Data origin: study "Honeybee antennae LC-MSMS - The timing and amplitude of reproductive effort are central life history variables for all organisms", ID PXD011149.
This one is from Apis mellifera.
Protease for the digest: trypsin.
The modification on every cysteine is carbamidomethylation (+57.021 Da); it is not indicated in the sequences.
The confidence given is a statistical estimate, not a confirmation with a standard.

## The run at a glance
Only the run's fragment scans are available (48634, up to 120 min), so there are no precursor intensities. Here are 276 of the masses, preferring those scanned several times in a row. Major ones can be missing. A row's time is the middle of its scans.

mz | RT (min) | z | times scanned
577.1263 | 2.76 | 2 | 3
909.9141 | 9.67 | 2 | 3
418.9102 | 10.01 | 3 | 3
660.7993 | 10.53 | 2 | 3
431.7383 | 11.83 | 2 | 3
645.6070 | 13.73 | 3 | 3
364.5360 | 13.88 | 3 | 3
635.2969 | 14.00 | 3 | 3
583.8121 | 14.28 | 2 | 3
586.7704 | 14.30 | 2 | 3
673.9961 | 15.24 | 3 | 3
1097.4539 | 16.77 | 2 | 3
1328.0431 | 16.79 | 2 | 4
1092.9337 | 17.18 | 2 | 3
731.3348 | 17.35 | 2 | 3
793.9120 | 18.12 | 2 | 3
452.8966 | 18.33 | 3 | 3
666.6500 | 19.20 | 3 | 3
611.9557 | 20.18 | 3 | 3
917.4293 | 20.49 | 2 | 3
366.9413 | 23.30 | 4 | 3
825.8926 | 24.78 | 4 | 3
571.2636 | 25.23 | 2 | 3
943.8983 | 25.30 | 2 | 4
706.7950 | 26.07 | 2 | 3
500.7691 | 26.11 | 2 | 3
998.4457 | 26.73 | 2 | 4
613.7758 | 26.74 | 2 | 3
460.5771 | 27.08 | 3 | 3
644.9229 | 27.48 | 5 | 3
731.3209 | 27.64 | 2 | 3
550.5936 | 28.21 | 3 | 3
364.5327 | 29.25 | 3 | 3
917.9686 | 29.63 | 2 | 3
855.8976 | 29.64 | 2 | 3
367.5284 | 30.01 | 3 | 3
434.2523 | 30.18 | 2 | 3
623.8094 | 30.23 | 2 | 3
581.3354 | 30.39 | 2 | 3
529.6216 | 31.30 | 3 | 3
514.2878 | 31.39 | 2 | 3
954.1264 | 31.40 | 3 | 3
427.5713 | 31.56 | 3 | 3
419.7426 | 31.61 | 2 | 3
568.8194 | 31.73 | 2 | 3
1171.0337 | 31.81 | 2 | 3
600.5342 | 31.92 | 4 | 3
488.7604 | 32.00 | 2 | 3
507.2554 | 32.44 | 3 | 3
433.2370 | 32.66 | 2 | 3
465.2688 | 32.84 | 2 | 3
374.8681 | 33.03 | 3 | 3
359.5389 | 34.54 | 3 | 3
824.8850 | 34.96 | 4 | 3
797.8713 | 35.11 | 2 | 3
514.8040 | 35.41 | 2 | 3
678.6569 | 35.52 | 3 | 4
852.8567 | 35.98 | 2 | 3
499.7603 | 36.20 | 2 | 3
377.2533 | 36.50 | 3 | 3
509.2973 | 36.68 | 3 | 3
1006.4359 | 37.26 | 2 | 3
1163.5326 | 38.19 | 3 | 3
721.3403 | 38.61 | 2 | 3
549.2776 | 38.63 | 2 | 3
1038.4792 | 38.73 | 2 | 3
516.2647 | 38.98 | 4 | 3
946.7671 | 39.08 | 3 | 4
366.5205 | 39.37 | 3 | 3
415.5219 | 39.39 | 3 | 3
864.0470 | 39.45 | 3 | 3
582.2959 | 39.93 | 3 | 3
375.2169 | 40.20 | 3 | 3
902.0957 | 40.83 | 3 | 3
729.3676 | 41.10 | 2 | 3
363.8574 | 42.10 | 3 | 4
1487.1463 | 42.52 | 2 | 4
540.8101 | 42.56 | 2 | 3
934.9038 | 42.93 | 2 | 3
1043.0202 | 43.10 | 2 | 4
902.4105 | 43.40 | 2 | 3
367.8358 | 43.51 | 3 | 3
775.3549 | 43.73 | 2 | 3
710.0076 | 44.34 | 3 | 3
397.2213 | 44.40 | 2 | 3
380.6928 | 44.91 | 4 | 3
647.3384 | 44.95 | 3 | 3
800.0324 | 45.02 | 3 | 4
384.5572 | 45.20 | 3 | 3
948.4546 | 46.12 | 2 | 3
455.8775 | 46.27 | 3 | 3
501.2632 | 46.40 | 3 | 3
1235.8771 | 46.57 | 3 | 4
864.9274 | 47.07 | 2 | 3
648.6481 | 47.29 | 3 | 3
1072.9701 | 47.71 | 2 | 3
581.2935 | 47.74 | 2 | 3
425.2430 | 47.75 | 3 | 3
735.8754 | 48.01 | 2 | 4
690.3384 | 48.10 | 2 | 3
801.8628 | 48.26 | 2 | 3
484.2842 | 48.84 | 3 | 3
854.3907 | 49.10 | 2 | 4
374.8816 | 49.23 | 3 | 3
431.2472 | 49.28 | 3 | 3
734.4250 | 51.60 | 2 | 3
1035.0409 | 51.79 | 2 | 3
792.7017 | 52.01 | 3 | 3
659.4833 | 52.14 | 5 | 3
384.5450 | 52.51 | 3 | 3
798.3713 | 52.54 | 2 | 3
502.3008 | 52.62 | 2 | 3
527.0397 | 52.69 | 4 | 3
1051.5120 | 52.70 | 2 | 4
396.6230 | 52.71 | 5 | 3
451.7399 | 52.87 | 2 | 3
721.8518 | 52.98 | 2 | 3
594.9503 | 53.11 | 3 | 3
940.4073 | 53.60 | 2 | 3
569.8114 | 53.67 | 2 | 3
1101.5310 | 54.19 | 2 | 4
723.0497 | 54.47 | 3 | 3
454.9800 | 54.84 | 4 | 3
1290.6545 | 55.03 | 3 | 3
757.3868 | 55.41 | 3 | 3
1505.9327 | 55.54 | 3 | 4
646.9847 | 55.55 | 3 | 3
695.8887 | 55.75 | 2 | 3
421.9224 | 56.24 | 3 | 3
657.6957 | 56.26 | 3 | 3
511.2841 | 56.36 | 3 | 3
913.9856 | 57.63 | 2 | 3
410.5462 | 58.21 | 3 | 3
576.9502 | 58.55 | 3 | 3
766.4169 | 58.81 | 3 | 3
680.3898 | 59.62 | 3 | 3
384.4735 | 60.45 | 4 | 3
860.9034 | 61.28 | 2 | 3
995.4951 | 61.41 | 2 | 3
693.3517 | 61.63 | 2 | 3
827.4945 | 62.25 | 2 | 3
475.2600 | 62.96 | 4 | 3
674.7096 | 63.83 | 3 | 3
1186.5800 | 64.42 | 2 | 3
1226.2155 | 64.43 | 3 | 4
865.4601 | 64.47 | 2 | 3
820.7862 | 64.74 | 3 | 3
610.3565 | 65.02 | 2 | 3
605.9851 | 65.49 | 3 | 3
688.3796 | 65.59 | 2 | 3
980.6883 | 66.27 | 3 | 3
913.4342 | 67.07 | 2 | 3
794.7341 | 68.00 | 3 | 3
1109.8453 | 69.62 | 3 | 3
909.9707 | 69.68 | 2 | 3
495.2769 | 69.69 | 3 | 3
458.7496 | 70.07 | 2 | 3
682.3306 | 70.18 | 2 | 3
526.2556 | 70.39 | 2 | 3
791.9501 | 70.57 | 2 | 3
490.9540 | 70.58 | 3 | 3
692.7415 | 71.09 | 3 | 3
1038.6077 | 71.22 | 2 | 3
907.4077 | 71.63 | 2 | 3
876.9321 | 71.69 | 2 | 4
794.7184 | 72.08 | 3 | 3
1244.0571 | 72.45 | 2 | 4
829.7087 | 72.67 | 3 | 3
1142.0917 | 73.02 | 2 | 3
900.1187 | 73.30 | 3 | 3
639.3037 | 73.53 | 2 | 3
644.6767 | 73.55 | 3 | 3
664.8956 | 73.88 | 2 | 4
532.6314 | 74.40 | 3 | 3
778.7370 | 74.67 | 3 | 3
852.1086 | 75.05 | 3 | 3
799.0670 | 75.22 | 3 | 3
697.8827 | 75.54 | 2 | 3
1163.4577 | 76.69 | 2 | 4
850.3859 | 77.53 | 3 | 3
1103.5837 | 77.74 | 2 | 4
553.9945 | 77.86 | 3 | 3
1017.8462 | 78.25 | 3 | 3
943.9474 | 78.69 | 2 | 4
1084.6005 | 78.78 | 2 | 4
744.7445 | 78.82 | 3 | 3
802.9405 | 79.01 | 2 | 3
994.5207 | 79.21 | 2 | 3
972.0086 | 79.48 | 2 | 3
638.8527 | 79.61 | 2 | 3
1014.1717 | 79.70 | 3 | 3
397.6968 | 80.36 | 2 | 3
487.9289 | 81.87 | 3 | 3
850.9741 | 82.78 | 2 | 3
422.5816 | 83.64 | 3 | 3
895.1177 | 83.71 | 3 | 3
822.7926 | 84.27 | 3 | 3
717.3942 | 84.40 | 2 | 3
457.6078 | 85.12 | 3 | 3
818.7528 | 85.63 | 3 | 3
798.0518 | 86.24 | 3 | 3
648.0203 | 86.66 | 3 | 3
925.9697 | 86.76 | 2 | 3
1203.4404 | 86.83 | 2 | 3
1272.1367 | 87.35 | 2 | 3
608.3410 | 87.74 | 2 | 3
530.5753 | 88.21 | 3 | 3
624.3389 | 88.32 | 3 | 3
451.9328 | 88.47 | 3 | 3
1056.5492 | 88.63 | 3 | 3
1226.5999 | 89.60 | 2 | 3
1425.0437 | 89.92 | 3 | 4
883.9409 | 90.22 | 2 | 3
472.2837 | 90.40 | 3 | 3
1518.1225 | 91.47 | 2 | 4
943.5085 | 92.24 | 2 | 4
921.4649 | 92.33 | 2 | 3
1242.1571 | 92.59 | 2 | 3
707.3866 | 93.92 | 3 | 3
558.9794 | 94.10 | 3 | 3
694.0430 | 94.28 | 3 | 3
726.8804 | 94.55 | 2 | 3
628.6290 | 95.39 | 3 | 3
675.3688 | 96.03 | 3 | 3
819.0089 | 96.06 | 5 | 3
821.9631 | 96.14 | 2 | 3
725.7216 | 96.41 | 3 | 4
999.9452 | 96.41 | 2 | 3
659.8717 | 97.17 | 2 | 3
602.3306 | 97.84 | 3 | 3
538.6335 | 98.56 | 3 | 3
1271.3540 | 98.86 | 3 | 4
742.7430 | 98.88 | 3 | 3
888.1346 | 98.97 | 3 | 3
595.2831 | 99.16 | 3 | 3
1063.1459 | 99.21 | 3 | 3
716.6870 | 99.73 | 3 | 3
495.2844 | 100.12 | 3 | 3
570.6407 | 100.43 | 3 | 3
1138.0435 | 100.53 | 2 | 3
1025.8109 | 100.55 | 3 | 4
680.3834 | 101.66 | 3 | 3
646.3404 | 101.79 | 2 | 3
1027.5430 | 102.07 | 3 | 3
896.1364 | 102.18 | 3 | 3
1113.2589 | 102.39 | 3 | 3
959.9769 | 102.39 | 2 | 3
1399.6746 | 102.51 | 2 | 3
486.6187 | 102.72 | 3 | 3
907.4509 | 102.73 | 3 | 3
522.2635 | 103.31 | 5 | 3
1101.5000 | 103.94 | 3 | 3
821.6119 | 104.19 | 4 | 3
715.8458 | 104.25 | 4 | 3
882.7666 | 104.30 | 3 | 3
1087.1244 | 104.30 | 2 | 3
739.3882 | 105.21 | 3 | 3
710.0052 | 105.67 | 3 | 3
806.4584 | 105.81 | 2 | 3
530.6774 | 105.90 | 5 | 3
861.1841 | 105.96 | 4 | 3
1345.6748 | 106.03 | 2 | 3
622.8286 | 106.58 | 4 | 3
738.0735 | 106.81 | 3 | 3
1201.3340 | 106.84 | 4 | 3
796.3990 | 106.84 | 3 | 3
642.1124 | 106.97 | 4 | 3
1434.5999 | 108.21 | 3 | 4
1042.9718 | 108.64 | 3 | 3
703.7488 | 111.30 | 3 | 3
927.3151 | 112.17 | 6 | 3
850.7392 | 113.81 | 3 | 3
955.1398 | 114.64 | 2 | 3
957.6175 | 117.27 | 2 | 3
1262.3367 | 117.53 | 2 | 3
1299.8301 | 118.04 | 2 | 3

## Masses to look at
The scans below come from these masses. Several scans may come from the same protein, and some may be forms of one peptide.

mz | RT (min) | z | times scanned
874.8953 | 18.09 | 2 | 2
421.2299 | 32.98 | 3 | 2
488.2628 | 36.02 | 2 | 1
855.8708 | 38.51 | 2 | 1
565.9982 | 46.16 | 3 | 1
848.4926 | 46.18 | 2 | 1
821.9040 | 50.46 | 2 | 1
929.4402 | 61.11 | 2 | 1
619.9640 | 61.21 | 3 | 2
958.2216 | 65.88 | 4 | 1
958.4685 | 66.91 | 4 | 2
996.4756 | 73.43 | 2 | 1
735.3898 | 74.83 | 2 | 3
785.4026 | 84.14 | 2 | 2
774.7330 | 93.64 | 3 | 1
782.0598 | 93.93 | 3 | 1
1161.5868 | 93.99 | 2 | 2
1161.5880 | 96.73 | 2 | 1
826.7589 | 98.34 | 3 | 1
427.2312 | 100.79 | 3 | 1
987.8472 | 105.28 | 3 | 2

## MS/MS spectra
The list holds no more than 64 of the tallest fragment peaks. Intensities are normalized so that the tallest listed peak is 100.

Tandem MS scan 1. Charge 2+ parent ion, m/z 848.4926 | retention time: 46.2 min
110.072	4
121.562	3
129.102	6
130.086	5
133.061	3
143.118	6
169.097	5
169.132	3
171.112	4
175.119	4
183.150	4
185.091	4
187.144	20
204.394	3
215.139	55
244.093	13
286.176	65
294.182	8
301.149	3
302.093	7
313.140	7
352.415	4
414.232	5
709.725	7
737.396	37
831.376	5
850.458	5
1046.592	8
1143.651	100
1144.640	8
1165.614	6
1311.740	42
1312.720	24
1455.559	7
Fragment ions:
immonium H 110.072
y1-18 129.102
y1-17 130.086
internal AV-28 143.118
internal PA 169.097
internal AV 171.112
a2 187.144
b2 215.139
internal EN 244.093
b3 286.176
internal PPV 294.182
y6 737.396
y9 1046.592
y10 1143.651
y12 1311.740
Peptide call: TLAVPAPPVLPENHLK [fairly confident, 90%]

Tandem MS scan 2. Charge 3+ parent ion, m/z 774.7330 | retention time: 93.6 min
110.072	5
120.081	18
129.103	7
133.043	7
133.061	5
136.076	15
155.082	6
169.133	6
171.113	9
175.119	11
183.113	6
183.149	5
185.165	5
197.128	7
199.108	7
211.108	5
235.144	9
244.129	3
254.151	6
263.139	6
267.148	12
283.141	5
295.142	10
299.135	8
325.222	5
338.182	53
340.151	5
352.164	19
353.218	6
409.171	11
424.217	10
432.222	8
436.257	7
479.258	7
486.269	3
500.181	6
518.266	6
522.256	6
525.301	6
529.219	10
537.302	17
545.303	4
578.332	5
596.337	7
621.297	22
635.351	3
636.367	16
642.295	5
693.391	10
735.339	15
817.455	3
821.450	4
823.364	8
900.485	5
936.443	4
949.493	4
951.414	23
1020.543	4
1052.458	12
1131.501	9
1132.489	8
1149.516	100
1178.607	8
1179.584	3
Fragment ions:
immonium F 120.081
immonium Y 136.076
internal PV-28 169.133
internal GL 171.113
y1 175.119
internal PV 197.128
internal PT 199.108
internal TAA 244.129
internal PVG 254.151
a2 267.148
internal NPA 283.141
b2 295.142
y2 338.182
b3 352.164
internal PVGV 353.218
internal PVGVTA 525.301
y5 621.297
y6 735.339
b8 817.455
b9-18 900.485
y8 951.414
y9 1052.458
y10-18 1131.501
y10-17 1132.489
y10 1149.516
Peptide call: FFGLPVGVTAAIPTSENPADYR [fairly confident, 90%]

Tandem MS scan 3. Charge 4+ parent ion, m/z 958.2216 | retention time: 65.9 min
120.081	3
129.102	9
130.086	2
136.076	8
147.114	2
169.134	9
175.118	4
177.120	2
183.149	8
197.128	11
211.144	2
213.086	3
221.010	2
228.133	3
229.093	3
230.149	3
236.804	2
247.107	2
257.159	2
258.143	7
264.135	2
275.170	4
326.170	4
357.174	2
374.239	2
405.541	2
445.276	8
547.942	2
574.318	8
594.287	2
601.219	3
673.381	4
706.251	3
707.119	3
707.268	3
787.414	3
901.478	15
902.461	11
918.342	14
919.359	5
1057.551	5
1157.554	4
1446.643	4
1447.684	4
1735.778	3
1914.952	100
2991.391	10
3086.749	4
Fragment ions:
y1-18 129.102
y1-17 130.086
immonium Y 136.076
y1 147.114
a2 169.134
b2 197.128
y2-18 257.159
y2-17 258.143
y2 275.170
internal PID 326.170
y3 374.239
y4 445.276
y5 574.318
y6 673.381
y8 901.478
y10 1057.551
y25^2 1447.684
y26 2991.391
Peptide call: VPIDANTKPCTWAARPWQGYMTNNGVNNVEAVQK [fairly confident, 90%]

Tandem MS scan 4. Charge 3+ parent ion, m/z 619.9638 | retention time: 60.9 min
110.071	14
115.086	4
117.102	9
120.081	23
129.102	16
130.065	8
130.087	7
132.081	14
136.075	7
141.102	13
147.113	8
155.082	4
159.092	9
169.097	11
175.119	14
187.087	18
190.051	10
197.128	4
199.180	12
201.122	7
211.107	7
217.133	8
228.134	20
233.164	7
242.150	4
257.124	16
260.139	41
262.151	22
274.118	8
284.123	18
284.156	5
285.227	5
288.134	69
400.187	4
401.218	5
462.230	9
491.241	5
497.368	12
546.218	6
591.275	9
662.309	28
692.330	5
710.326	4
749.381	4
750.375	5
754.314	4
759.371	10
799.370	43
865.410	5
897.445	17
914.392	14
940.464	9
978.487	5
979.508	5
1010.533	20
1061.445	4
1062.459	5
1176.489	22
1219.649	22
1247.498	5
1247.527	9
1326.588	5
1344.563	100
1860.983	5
Fragment ions:
immonium H 110.071
immonium F 120.081
internal PA-28 141.102
immonium W 159.092
internal PA 169.097
y1 175.119
a2 260.139
y2 262.151
internal PAD 284.123
b2 288.134
y7^2 400.187
b3 401.218
y4 462.230
internal PADFD 546.218
y5 591.275
y6 662.309
y7 799.370
y8 914.392
y10 1176.489
y11 1247.527
Peptide call: TWIIPADFDHAEAESR [confident, 99%]

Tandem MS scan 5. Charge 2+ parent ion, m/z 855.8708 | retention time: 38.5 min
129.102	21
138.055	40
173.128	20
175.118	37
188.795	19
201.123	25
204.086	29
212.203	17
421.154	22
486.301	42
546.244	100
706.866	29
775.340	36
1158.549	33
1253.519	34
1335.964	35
Fragment ions:
a2 173.128
y1 175.118
b2 201.123
internal PCY 421.154
y5 546.244
Peptide call: SIPCYWETQPGGCR [fairly confident, 90%]

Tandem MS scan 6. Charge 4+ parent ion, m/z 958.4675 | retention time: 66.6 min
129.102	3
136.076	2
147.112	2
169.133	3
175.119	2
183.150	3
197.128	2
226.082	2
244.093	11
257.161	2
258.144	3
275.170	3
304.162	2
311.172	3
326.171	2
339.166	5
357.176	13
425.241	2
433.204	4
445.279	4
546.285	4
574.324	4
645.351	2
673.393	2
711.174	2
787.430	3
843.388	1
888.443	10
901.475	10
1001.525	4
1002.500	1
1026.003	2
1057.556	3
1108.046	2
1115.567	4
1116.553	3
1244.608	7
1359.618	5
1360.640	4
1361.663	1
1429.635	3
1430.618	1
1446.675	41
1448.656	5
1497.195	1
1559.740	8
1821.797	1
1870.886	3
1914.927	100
Fragment ions:
y1-18 129.102
immonium Y 136.076
y1 147.112
a2 169.133
b2 197.128
y2-18 257.161
y2-17 258.144
y2 275.170
b4 425.241
y4 445.279
y5 574.324
y6 673.393
y7 787.430
y8 901.475
y10 1057.556
y33^3 1244.608
y24-17^2 1359.618
Peptide call: VPIDANTKPCTWAARPWQGYMTNN[Deamidated]GVNNVEAVQK [tentative, 50%]; alternatively VPIDANTKPCTWAARPWQGYMTNNGVNNVEAVQK as its M+1 isotope [doubtful, 15%]; alternatively VPIDAN[Deamidated]TKPCTWAARPWQGYMTNNGVNNVEAVQK [doubtful, 10%]; alternatively VPIDANTKPCTWAARPWQGYMTN[Deamidated]NGVNNVEAVQK [doubtful, 10%]; alternatively another sequence or form [doubtful, 15%]

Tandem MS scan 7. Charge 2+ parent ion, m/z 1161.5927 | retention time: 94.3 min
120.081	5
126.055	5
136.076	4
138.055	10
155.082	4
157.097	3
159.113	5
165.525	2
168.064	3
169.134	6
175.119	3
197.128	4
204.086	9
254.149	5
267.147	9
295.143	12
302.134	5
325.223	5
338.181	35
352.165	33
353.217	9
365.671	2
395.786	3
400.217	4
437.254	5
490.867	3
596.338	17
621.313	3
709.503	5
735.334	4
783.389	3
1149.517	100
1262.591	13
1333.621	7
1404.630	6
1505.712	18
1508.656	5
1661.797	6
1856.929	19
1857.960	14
The same neutral mass as scan 2, at another charge. Recurring here: that scan's b2, b3, y1, y2, y6 and y10.
Fragment ions:
immonium F 120.081
immonium Y 136.076
internal VG 157.097
internal PV-28 169.134
y1 175.119
internal PV 197.128
internal PVG 254.149
a2 267.147
b2 295.143
y2 338.181
b3 352.165
internal PVGV 353.217
y6 735.334
y10 1149.517
y11 1262.591
y12 1333.621
y14 1505.712
y16 1661.797
y18 1857.960
Peptide call: FFGLPVGVTAAIPTSENPADYR [confident, 99%]

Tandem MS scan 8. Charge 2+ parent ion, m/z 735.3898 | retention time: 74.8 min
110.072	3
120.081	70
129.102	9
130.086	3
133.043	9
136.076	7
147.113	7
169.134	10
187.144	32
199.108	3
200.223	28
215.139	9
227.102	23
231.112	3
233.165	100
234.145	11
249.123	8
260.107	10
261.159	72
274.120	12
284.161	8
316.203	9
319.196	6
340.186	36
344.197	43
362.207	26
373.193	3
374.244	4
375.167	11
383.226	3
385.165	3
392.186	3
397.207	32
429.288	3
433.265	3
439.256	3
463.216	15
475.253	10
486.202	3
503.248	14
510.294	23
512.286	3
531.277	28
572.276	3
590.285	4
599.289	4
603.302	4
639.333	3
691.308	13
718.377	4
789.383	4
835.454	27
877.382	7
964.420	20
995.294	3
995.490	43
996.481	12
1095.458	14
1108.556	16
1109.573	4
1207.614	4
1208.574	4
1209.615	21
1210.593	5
Fragment ions:
immonium F 120.081
y1-18 129.102
y1-17 130.086
immonium C(cam) 133.043
immonium Y 136.076
y1 147.113
internal TI-28 187.144
internal PE-28 199.108
internal TI 215.139
internal PE 227.102
internal FT-18 231.112
a2 233.165
y2 234.145
internal FT 249.123
internal CV 260.107
b2 261.159
internal IC 274.120
internal PEI 340.186
b3-18 344.197
b3 362.207
internal ICV 373.193
internal TIC 375.167
y3 397.207
internal VPEI 439.256
internal CVPE 486.202
internal PEIY 503.248
y4 510.294
internal PEIYS 590.285
y5 639.333
y6-18 718.377
y7 835.454
y8 995.490
y10 1209.615
Peptide call: IFTICVPEIYSK [confident, 99%]

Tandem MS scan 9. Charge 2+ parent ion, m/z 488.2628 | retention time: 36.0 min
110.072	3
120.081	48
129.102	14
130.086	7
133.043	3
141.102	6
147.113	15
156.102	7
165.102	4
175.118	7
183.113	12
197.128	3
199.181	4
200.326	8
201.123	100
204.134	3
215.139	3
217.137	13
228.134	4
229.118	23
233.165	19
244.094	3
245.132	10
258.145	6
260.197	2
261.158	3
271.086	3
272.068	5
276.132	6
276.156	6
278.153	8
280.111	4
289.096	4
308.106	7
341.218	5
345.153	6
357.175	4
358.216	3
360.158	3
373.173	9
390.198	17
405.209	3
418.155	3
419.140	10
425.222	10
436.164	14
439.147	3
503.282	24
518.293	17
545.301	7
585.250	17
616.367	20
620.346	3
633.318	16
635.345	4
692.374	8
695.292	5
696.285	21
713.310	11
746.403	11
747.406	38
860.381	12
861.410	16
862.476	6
Fragment ions:
y1-18 129.102
y1-17 130.086
y1 147.113
a2 201.123
b2 229.118
y2-18 258.145
y2 276.156
internal LLN 341.218
internal LNE 357.175
internal IML 358.216
b3 360.158
y3-17 373.173
y3 390.198
y4 503.282
y5 616.367
y6 747.406
Peptide call: DIMLLNEK [confident, 99%]
Likely interfering peptide: IFQCFMK, 2+, precursor 487.24. Ions: b2 261.158, y2 278.153, y3 425.222, y4 585.250, y5 713.310, y6 860.381

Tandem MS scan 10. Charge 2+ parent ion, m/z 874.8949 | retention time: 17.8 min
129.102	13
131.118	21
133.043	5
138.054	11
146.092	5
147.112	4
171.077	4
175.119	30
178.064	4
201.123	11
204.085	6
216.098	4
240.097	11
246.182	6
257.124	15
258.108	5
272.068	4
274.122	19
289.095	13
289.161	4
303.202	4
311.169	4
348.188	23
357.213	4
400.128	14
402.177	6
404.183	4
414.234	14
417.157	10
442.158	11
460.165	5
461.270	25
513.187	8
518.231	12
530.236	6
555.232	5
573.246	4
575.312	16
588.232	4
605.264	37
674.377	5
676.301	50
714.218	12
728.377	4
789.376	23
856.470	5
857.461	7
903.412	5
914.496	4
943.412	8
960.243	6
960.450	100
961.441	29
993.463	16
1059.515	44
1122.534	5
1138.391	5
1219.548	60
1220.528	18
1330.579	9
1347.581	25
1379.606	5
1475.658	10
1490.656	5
Fragment ions:
immonium C(cam) 133.043
y1 175.119
internal QQ 257.124
b2 274.122
internal CQ 289.095
b3 402.177
y3 404.183
internal CQQ 417.157
y4 518.231
b4 530.236
y5-17 588.232
y5 605.264
y6 676.301
y7 789.376
y8 903.412
y9-17 943.412
y9 960.450
y10 1059.515
y11 1219.548
y12-17 1330.579
y12 1347.581
y13 1475.658
Peptide call: LCQQCVGNLASNNDR [confident, 99%]

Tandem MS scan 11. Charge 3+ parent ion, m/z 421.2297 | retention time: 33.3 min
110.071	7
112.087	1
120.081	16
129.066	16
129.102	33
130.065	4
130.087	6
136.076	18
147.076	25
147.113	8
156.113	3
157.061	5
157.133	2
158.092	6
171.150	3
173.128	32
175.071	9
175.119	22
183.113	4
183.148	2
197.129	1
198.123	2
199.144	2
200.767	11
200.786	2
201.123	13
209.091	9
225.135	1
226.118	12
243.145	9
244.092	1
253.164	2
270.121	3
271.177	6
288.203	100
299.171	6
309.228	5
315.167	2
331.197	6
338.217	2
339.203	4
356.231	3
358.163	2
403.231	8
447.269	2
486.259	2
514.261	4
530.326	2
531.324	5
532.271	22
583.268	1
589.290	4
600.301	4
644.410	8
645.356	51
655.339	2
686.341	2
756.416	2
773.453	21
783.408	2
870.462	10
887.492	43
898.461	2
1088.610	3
Fragment ions:
immonium R-17 112.087
a2 147.076
b2-18 157.061
y1-17 158.092
internal SI-28 173.128
b2 175.071
y1 175.119
internal SI-18 183.113
internal SI 201.123
internal NK 243.145
b3-18 244.092
y2-17 271.177
y2 288.203
internal SIN 315.167
internal INK 356.231
internal LED 358.163
y3 403.231
internal KLED 486.259
y4-18 514.261
y4 532.271
b6-17 600.301
y5 645.356
y6-17 756.416
y6 773.453
y7-17 870.462
y7 887.492
Peptide call: SSSINKLEDLR [confident, 99%]

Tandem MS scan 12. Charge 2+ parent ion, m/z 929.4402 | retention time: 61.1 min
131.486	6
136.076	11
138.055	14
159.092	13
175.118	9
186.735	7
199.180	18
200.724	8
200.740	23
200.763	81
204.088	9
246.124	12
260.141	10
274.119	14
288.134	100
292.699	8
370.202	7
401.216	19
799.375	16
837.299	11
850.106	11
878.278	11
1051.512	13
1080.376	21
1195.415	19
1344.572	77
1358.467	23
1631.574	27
Same neutral mass as scan 4, at another charge and at about the same time. Recurring here: that scan's b2, b3, y1 and y7.
Fragment ions:
immonium W 159.092
y1 175.118
a2 260.141
b2 288.134
b3 401.216
y7 799.375
y12 1344.572
Peptide call: TWIIPADFDHAEAESR [fairly confident, 90%]

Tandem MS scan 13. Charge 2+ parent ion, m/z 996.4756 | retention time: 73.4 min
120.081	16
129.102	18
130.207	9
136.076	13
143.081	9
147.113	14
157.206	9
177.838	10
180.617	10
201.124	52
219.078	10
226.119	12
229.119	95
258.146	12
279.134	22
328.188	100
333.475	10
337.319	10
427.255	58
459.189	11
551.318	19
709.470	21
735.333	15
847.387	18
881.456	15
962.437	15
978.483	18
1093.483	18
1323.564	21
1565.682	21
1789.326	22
Fragment ions:
y1-18 129.102
y1 147.113
a2 201.124
b2 229.119
b3 328.188
b4 427.255
y9 962.437
y12 1323.564
y14 1565.682
Peptide call: DIVVLETMEDIDKDGDGK [fairly confident, 90%]

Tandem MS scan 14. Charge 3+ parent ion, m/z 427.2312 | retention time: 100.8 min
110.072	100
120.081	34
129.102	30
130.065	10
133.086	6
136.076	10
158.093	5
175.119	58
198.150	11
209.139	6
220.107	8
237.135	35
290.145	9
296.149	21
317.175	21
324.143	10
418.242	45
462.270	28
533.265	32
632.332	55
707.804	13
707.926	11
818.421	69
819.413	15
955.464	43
Fragment ions: nothing assigned
Peptide call: none found

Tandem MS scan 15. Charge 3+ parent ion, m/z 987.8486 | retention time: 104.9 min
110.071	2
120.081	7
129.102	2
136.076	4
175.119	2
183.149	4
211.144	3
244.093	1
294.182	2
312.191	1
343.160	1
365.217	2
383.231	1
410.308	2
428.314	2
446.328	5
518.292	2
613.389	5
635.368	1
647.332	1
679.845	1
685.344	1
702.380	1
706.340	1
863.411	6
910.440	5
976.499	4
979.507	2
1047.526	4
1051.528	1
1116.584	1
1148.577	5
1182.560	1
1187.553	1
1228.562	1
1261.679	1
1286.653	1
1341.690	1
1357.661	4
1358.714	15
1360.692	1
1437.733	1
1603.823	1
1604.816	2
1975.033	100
Fragment ions:
immonium F 120.081
y1-18 129.102
internal PLT-18 294.182
internal PLT 312.191
internal GDVA 343.160
internal PLTA 383.231
y5 518.292
y6 647.332
y8 863.411
y9 976.499
y10 1047.526
y11 1148.577
b12 1187.553
y12 1261.679
b13 1286.653
y13-17 1341.690
b14 1357.661
y13 1358.714
y26^2 1360.692
b16 1603.823
b16 13C 1604.816
Peptide call: GALSCLLDGKGDVAFVPLTALSEEGVQSK [fairly confident, 90%]

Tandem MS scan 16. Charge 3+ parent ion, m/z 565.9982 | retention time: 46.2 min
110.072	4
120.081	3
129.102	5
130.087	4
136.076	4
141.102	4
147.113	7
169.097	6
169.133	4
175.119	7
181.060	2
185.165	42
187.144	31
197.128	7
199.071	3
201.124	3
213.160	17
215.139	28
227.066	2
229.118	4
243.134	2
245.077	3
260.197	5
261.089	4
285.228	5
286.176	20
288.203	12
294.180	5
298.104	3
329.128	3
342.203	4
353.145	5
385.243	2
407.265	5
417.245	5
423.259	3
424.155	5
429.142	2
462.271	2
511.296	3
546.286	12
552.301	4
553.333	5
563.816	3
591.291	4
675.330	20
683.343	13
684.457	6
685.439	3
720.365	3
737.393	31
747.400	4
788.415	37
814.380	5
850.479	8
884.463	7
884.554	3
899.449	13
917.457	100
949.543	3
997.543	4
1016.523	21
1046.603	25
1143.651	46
Same neutral mass as scan 1, at another charge and at about the same time. Recurring here: that scan's b2, b3, y6, y9 and y10.
Fragment ions:
immonium H 110.072
y1-18 129.102
y1-17 130.087
y1 147.113
a2 187.144
b2-18 197.128
b2 215.139
y2 260.197
b3 286.176
internal PPV 294.180
b4 385.243
internal PPVL 407.265
internal PAPPV 462.271
y4 511.296
b6 553.333
y10-17^2 563.816
internal PENHL 591.291
y6-17 720.365
y6 737.393
y7 850.479
y8 949.543
y9 1046.603
y10 1143.651
Peptide call: TLAVPAPPVLPENHLK [confident, 99%]

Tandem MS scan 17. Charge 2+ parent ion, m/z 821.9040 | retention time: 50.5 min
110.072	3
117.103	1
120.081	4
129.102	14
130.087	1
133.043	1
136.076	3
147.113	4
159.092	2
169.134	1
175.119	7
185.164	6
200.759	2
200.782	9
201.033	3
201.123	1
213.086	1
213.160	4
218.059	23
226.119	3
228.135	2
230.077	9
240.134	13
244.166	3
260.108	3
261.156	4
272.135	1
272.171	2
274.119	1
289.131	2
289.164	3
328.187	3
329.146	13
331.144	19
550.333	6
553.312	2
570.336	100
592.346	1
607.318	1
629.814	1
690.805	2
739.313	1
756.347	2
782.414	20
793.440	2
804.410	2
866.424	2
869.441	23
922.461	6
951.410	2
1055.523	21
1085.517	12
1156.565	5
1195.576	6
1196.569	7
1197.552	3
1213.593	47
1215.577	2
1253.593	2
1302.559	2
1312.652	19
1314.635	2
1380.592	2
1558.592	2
Fragment ions:
immonium C(cam) 133.043
immonium W 159.092
y1 175.119
internal LV-28 185.164
internal PD 213.086
internal LV 213.160
b2 218.059
internal IN 228.135
y2-17 272.135
internal CL 274.119
y2 289.164
b3 331.144
y5-17 553.312
y5 570.336
b7-18 756.347
y7 782.414
y8 869.441
y9 1055.523
y10 1156.565
y11-18 1195.576
y11-17 1196.569
y11 1213.593
y12 1312.652
Peptide call: GCLVGTWSPDPAINR [confident, 99%]

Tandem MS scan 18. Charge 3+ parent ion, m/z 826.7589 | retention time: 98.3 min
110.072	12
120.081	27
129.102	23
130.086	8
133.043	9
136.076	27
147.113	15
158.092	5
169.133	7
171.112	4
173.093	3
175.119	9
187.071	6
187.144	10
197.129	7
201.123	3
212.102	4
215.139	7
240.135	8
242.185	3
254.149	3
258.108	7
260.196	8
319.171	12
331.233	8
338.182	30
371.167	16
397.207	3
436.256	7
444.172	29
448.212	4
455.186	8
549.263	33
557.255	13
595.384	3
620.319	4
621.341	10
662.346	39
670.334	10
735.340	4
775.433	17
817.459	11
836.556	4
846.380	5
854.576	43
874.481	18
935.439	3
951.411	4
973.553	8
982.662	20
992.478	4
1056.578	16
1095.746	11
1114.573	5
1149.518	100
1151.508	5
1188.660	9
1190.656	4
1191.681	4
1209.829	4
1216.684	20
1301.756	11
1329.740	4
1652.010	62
Compared with scan 2, this peptide measures about 156.08 Da heavier. The peaks in common include that scan's y1, y2, y6, y8 and y10. Moved by the same mass: scan 2's b8 to 973.553 (b9 here).
Fragment ions:
immonium F 120.081
immonium Y 136.076
y1-17 158.092
y1 175.119
internal PVG 254.149
y2 338.182
b5 621.341
y6 735.340
b7 817.459
y7-18 846.380
b8 874.481
y8 951.411
b9 973.553
b10-18 1056.578
y10 1149.518
b12 1216.684
Peptide call: RFFGLPVGVTAAIPTSENPADYR [fairly confident, 90%]

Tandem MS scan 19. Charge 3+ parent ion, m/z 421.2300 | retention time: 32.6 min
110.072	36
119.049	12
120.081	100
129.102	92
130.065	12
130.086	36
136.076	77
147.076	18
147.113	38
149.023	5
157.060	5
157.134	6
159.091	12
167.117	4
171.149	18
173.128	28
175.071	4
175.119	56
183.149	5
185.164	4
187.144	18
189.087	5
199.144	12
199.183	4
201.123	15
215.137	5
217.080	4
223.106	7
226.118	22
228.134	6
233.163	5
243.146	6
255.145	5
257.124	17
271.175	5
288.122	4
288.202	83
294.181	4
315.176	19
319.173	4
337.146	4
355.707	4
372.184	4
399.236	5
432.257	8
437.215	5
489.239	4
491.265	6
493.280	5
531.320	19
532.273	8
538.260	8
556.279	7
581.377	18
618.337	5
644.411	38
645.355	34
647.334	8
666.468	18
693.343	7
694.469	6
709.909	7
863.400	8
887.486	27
The same precursor as scan 11. Shared peaks include that scan's b2, y1, y2, y4, y5 and y7.
Fragment ions:
a2 147.076
b2-18 157.060
b2 175.071
y1 175.119
y2-17 271.175
y2 288.202
y4 532.273
y5 645.355
y7 887.486
Peptide call: SSSINKLEDLR [confident, 99%]

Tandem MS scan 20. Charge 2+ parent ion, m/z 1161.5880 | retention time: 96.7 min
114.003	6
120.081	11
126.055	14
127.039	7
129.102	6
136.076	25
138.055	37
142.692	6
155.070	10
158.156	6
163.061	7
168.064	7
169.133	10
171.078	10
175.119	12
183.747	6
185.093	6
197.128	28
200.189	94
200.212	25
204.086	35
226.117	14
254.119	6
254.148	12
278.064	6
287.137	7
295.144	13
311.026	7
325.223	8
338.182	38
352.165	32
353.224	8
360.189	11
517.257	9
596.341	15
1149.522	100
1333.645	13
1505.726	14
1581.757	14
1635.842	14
Same precursor as scan 7, but 2 min later. Recurring here: that scan's b2, b3, y1, y2, y10, y12 and y14.
Fragment ions:
immonium F 120.081
immonium Y 136.076
y1 175.119
internal PVG 254.148
b2 295.144
y2 338.182
b3 352.165
y10 1149.522
y12 1333.645
y14 1505.726
Peptide call: FFGLPVGVTAAIPTSENPADYR [fairly confident, 90%]

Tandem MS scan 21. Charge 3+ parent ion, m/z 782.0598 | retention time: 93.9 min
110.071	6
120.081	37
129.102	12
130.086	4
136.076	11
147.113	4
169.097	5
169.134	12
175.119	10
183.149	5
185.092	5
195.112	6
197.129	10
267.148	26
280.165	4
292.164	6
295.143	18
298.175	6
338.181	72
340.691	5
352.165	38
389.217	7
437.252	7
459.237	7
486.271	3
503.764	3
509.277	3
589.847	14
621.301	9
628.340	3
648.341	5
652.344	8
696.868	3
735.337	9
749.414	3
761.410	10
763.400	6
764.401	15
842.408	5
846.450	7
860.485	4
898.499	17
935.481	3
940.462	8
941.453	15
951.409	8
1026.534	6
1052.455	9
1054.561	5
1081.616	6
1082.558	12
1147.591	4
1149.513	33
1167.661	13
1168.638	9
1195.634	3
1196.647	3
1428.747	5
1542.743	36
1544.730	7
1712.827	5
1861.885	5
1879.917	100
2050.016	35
Fragment ions: nothing assigned
Peptide call: no peptide assigned

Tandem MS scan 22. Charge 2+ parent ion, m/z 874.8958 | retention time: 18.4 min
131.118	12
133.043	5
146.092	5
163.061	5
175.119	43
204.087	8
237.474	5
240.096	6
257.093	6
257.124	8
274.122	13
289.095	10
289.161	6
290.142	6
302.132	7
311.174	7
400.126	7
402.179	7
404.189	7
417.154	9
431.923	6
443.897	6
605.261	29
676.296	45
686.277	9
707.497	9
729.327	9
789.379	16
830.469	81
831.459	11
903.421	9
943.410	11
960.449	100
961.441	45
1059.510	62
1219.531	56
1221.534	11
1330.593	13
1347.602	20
Same precursor as scan 10. The peaks in common include scan 10's y5, y6, y7, y8, y9, y10, y11 and y12.
Fragment ions:
immonium C(cam) 133.043
y1 175.119
internal QQ 257.124
b2 274.122
internal CQ 289.095
y2 290.142
b3 402.179
y3 404.189
internal CQQ 417.154
y5 605.261
y6 676.296
y13-18^2 729.327
y7 789.379
y8 903.421
y9-17 943.410
y9 960.449
y10 1059.510
y11 1219.531
y12-17 1330.593
y12 1347.602
Peptide call: LCQQCVGNLASNNDR [confident, 99%]

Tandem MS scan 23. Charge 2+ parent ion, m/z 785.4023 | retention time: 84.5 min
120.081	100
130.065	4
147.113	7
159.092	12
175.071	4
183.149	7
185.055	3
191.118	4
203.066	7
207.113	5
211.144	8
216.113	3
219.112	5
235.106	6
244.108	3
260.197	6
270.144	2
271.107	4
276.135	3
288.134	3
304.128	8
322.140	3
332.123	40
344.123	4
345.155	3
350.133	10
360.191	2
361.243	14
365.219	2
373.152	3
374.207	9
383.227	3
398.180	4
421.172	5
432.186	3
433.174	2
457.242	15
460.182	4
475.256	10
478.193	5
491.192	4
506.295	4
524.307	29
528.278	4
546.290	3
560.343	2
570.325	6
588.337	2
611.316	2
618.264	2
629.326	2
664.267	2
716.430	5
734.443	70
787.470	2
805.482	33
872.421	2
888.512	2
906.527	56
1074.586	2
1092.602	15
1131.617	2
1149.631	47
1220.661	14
Fragment ions:
immonium F 120.081
y1 147.113
immonium W 159.092
a2 175.071
internal PI-28 183.149
b2-18 185.055
internal FA-28 191.118
b2 203.066
internal SF-28 207.113
internal PI 211.144
internal GW-28 216.113
internal FA 219.112
internal SF 235.106
internal GW 244.108
y2 260.197
internal TAP 270.144
internal FAG 276.135
internal WT 288.134
a3 322.140
b3-18 332.123
internal GWT 345.155
b3 350.133
y3 361.243
internal PIY 374.207
internal TAPI 383.227
b4 421.172
b5-18 460.182
internal PIYT 475.256
b5 478.193
y4-18 506.295
y4 524.307
internal PIYTL 588.337
b6 664.267
y6-18 716.430
y6 734.443
y7-18 787.470
y7 805.482
y8-18 888.512
y8 906.527
y9-18 1074.586
y9 1092.602
y10-18 1131.617
y10 1149.631
y11 1220.661
Peptide call: DSFAGWTAPIYTLK [confident, 99%]

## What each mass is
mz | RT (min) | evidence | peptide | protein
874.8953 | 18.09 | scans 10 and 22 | LCQQCVGNLASNNDR | Tsf1
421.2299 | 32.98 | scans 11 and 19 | SSSINKLEDLR | Tsf1
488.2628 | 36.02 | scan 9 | DIMLLNEK | Tsf1
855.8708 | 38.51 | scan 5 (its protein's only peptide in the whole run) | SIPCYWETQPGGCR | Zinc finger CCCH domain-containing protein 11A (A0A7M7GRJ3) (rests on one peptide)
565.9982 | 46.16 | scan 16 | TLAVPAPPVLPENHLK | Tsf1
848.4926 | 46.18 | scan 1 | TLAVPAPPVLPENHLK | Tsf1
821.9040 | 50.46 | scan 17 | GCLVGTWSPDPAINR | Tsf1
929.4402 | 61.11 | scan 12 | TWIIPADFDHAEAESR | Reticulocalbin-3 (A0A7M7R8D8)
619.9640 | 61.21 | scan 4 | TWIIPADFDHAEAESR | Reticulocalbin-3 (A0A7M7R8D8)
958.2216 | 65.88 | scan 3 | VPIDANTKPCTWAARPWQGYMTNNGVNNVEAVQK | Tsf1
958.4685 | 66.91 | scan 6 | VPIDANTKPCTWAARPWQGYMTNN[Deamidated]GVNNVEAVQK (modification uncertain) | Tsf1
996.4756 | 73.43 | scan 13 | DIVVLETMEDIDKDGDGK | Reticulocalbin-3 (A0A7M7R8D8)
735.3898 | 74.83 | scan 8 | IFTICVPEIYSK | Tsf1
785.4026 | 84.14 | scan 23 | DSFAGWTAPIYTLK | Tsf1
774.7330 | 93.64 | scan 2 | FFGLPVGVTAAIPTSENPADYR | Tsf1
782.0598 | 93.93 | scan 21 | no label | -
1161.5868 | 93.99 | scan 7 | FFGLPVGVTAAIPTSENPADYR | Tsf1
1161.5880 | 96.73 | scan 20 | FFGLPVGVTAAIPTSENPADYR | Tsf1
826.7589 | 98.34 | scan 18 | RFFGLPVGVTAAIPTSENPADYR | Tsf1
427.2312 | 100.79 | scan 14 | no label | -
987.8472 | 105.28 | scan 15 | GALSCLLDGKGDVAFVPLTALSEEGVQSK | Tsf1

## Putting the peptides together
- Scans 1, 2, 3, 6, 7, 8, 9, 10, 11, 15, 16, 17, 18, 19, 20, 22 and 23: 11 peptides of Transferrin (Tsf1, Q86PH6). These scans cover residues 33-44, 195-209, 261-283, 292-325, 344-367, 481-491, 502-515, 544-558 and 578-606 of its 712 residues.
- Scans 4, 12 and 13: 2 peptides of Reticulocalbin-3 (411647, A0A7M7R8D8). These scans cover residues 199-216 and 265-280 of its 324 residues.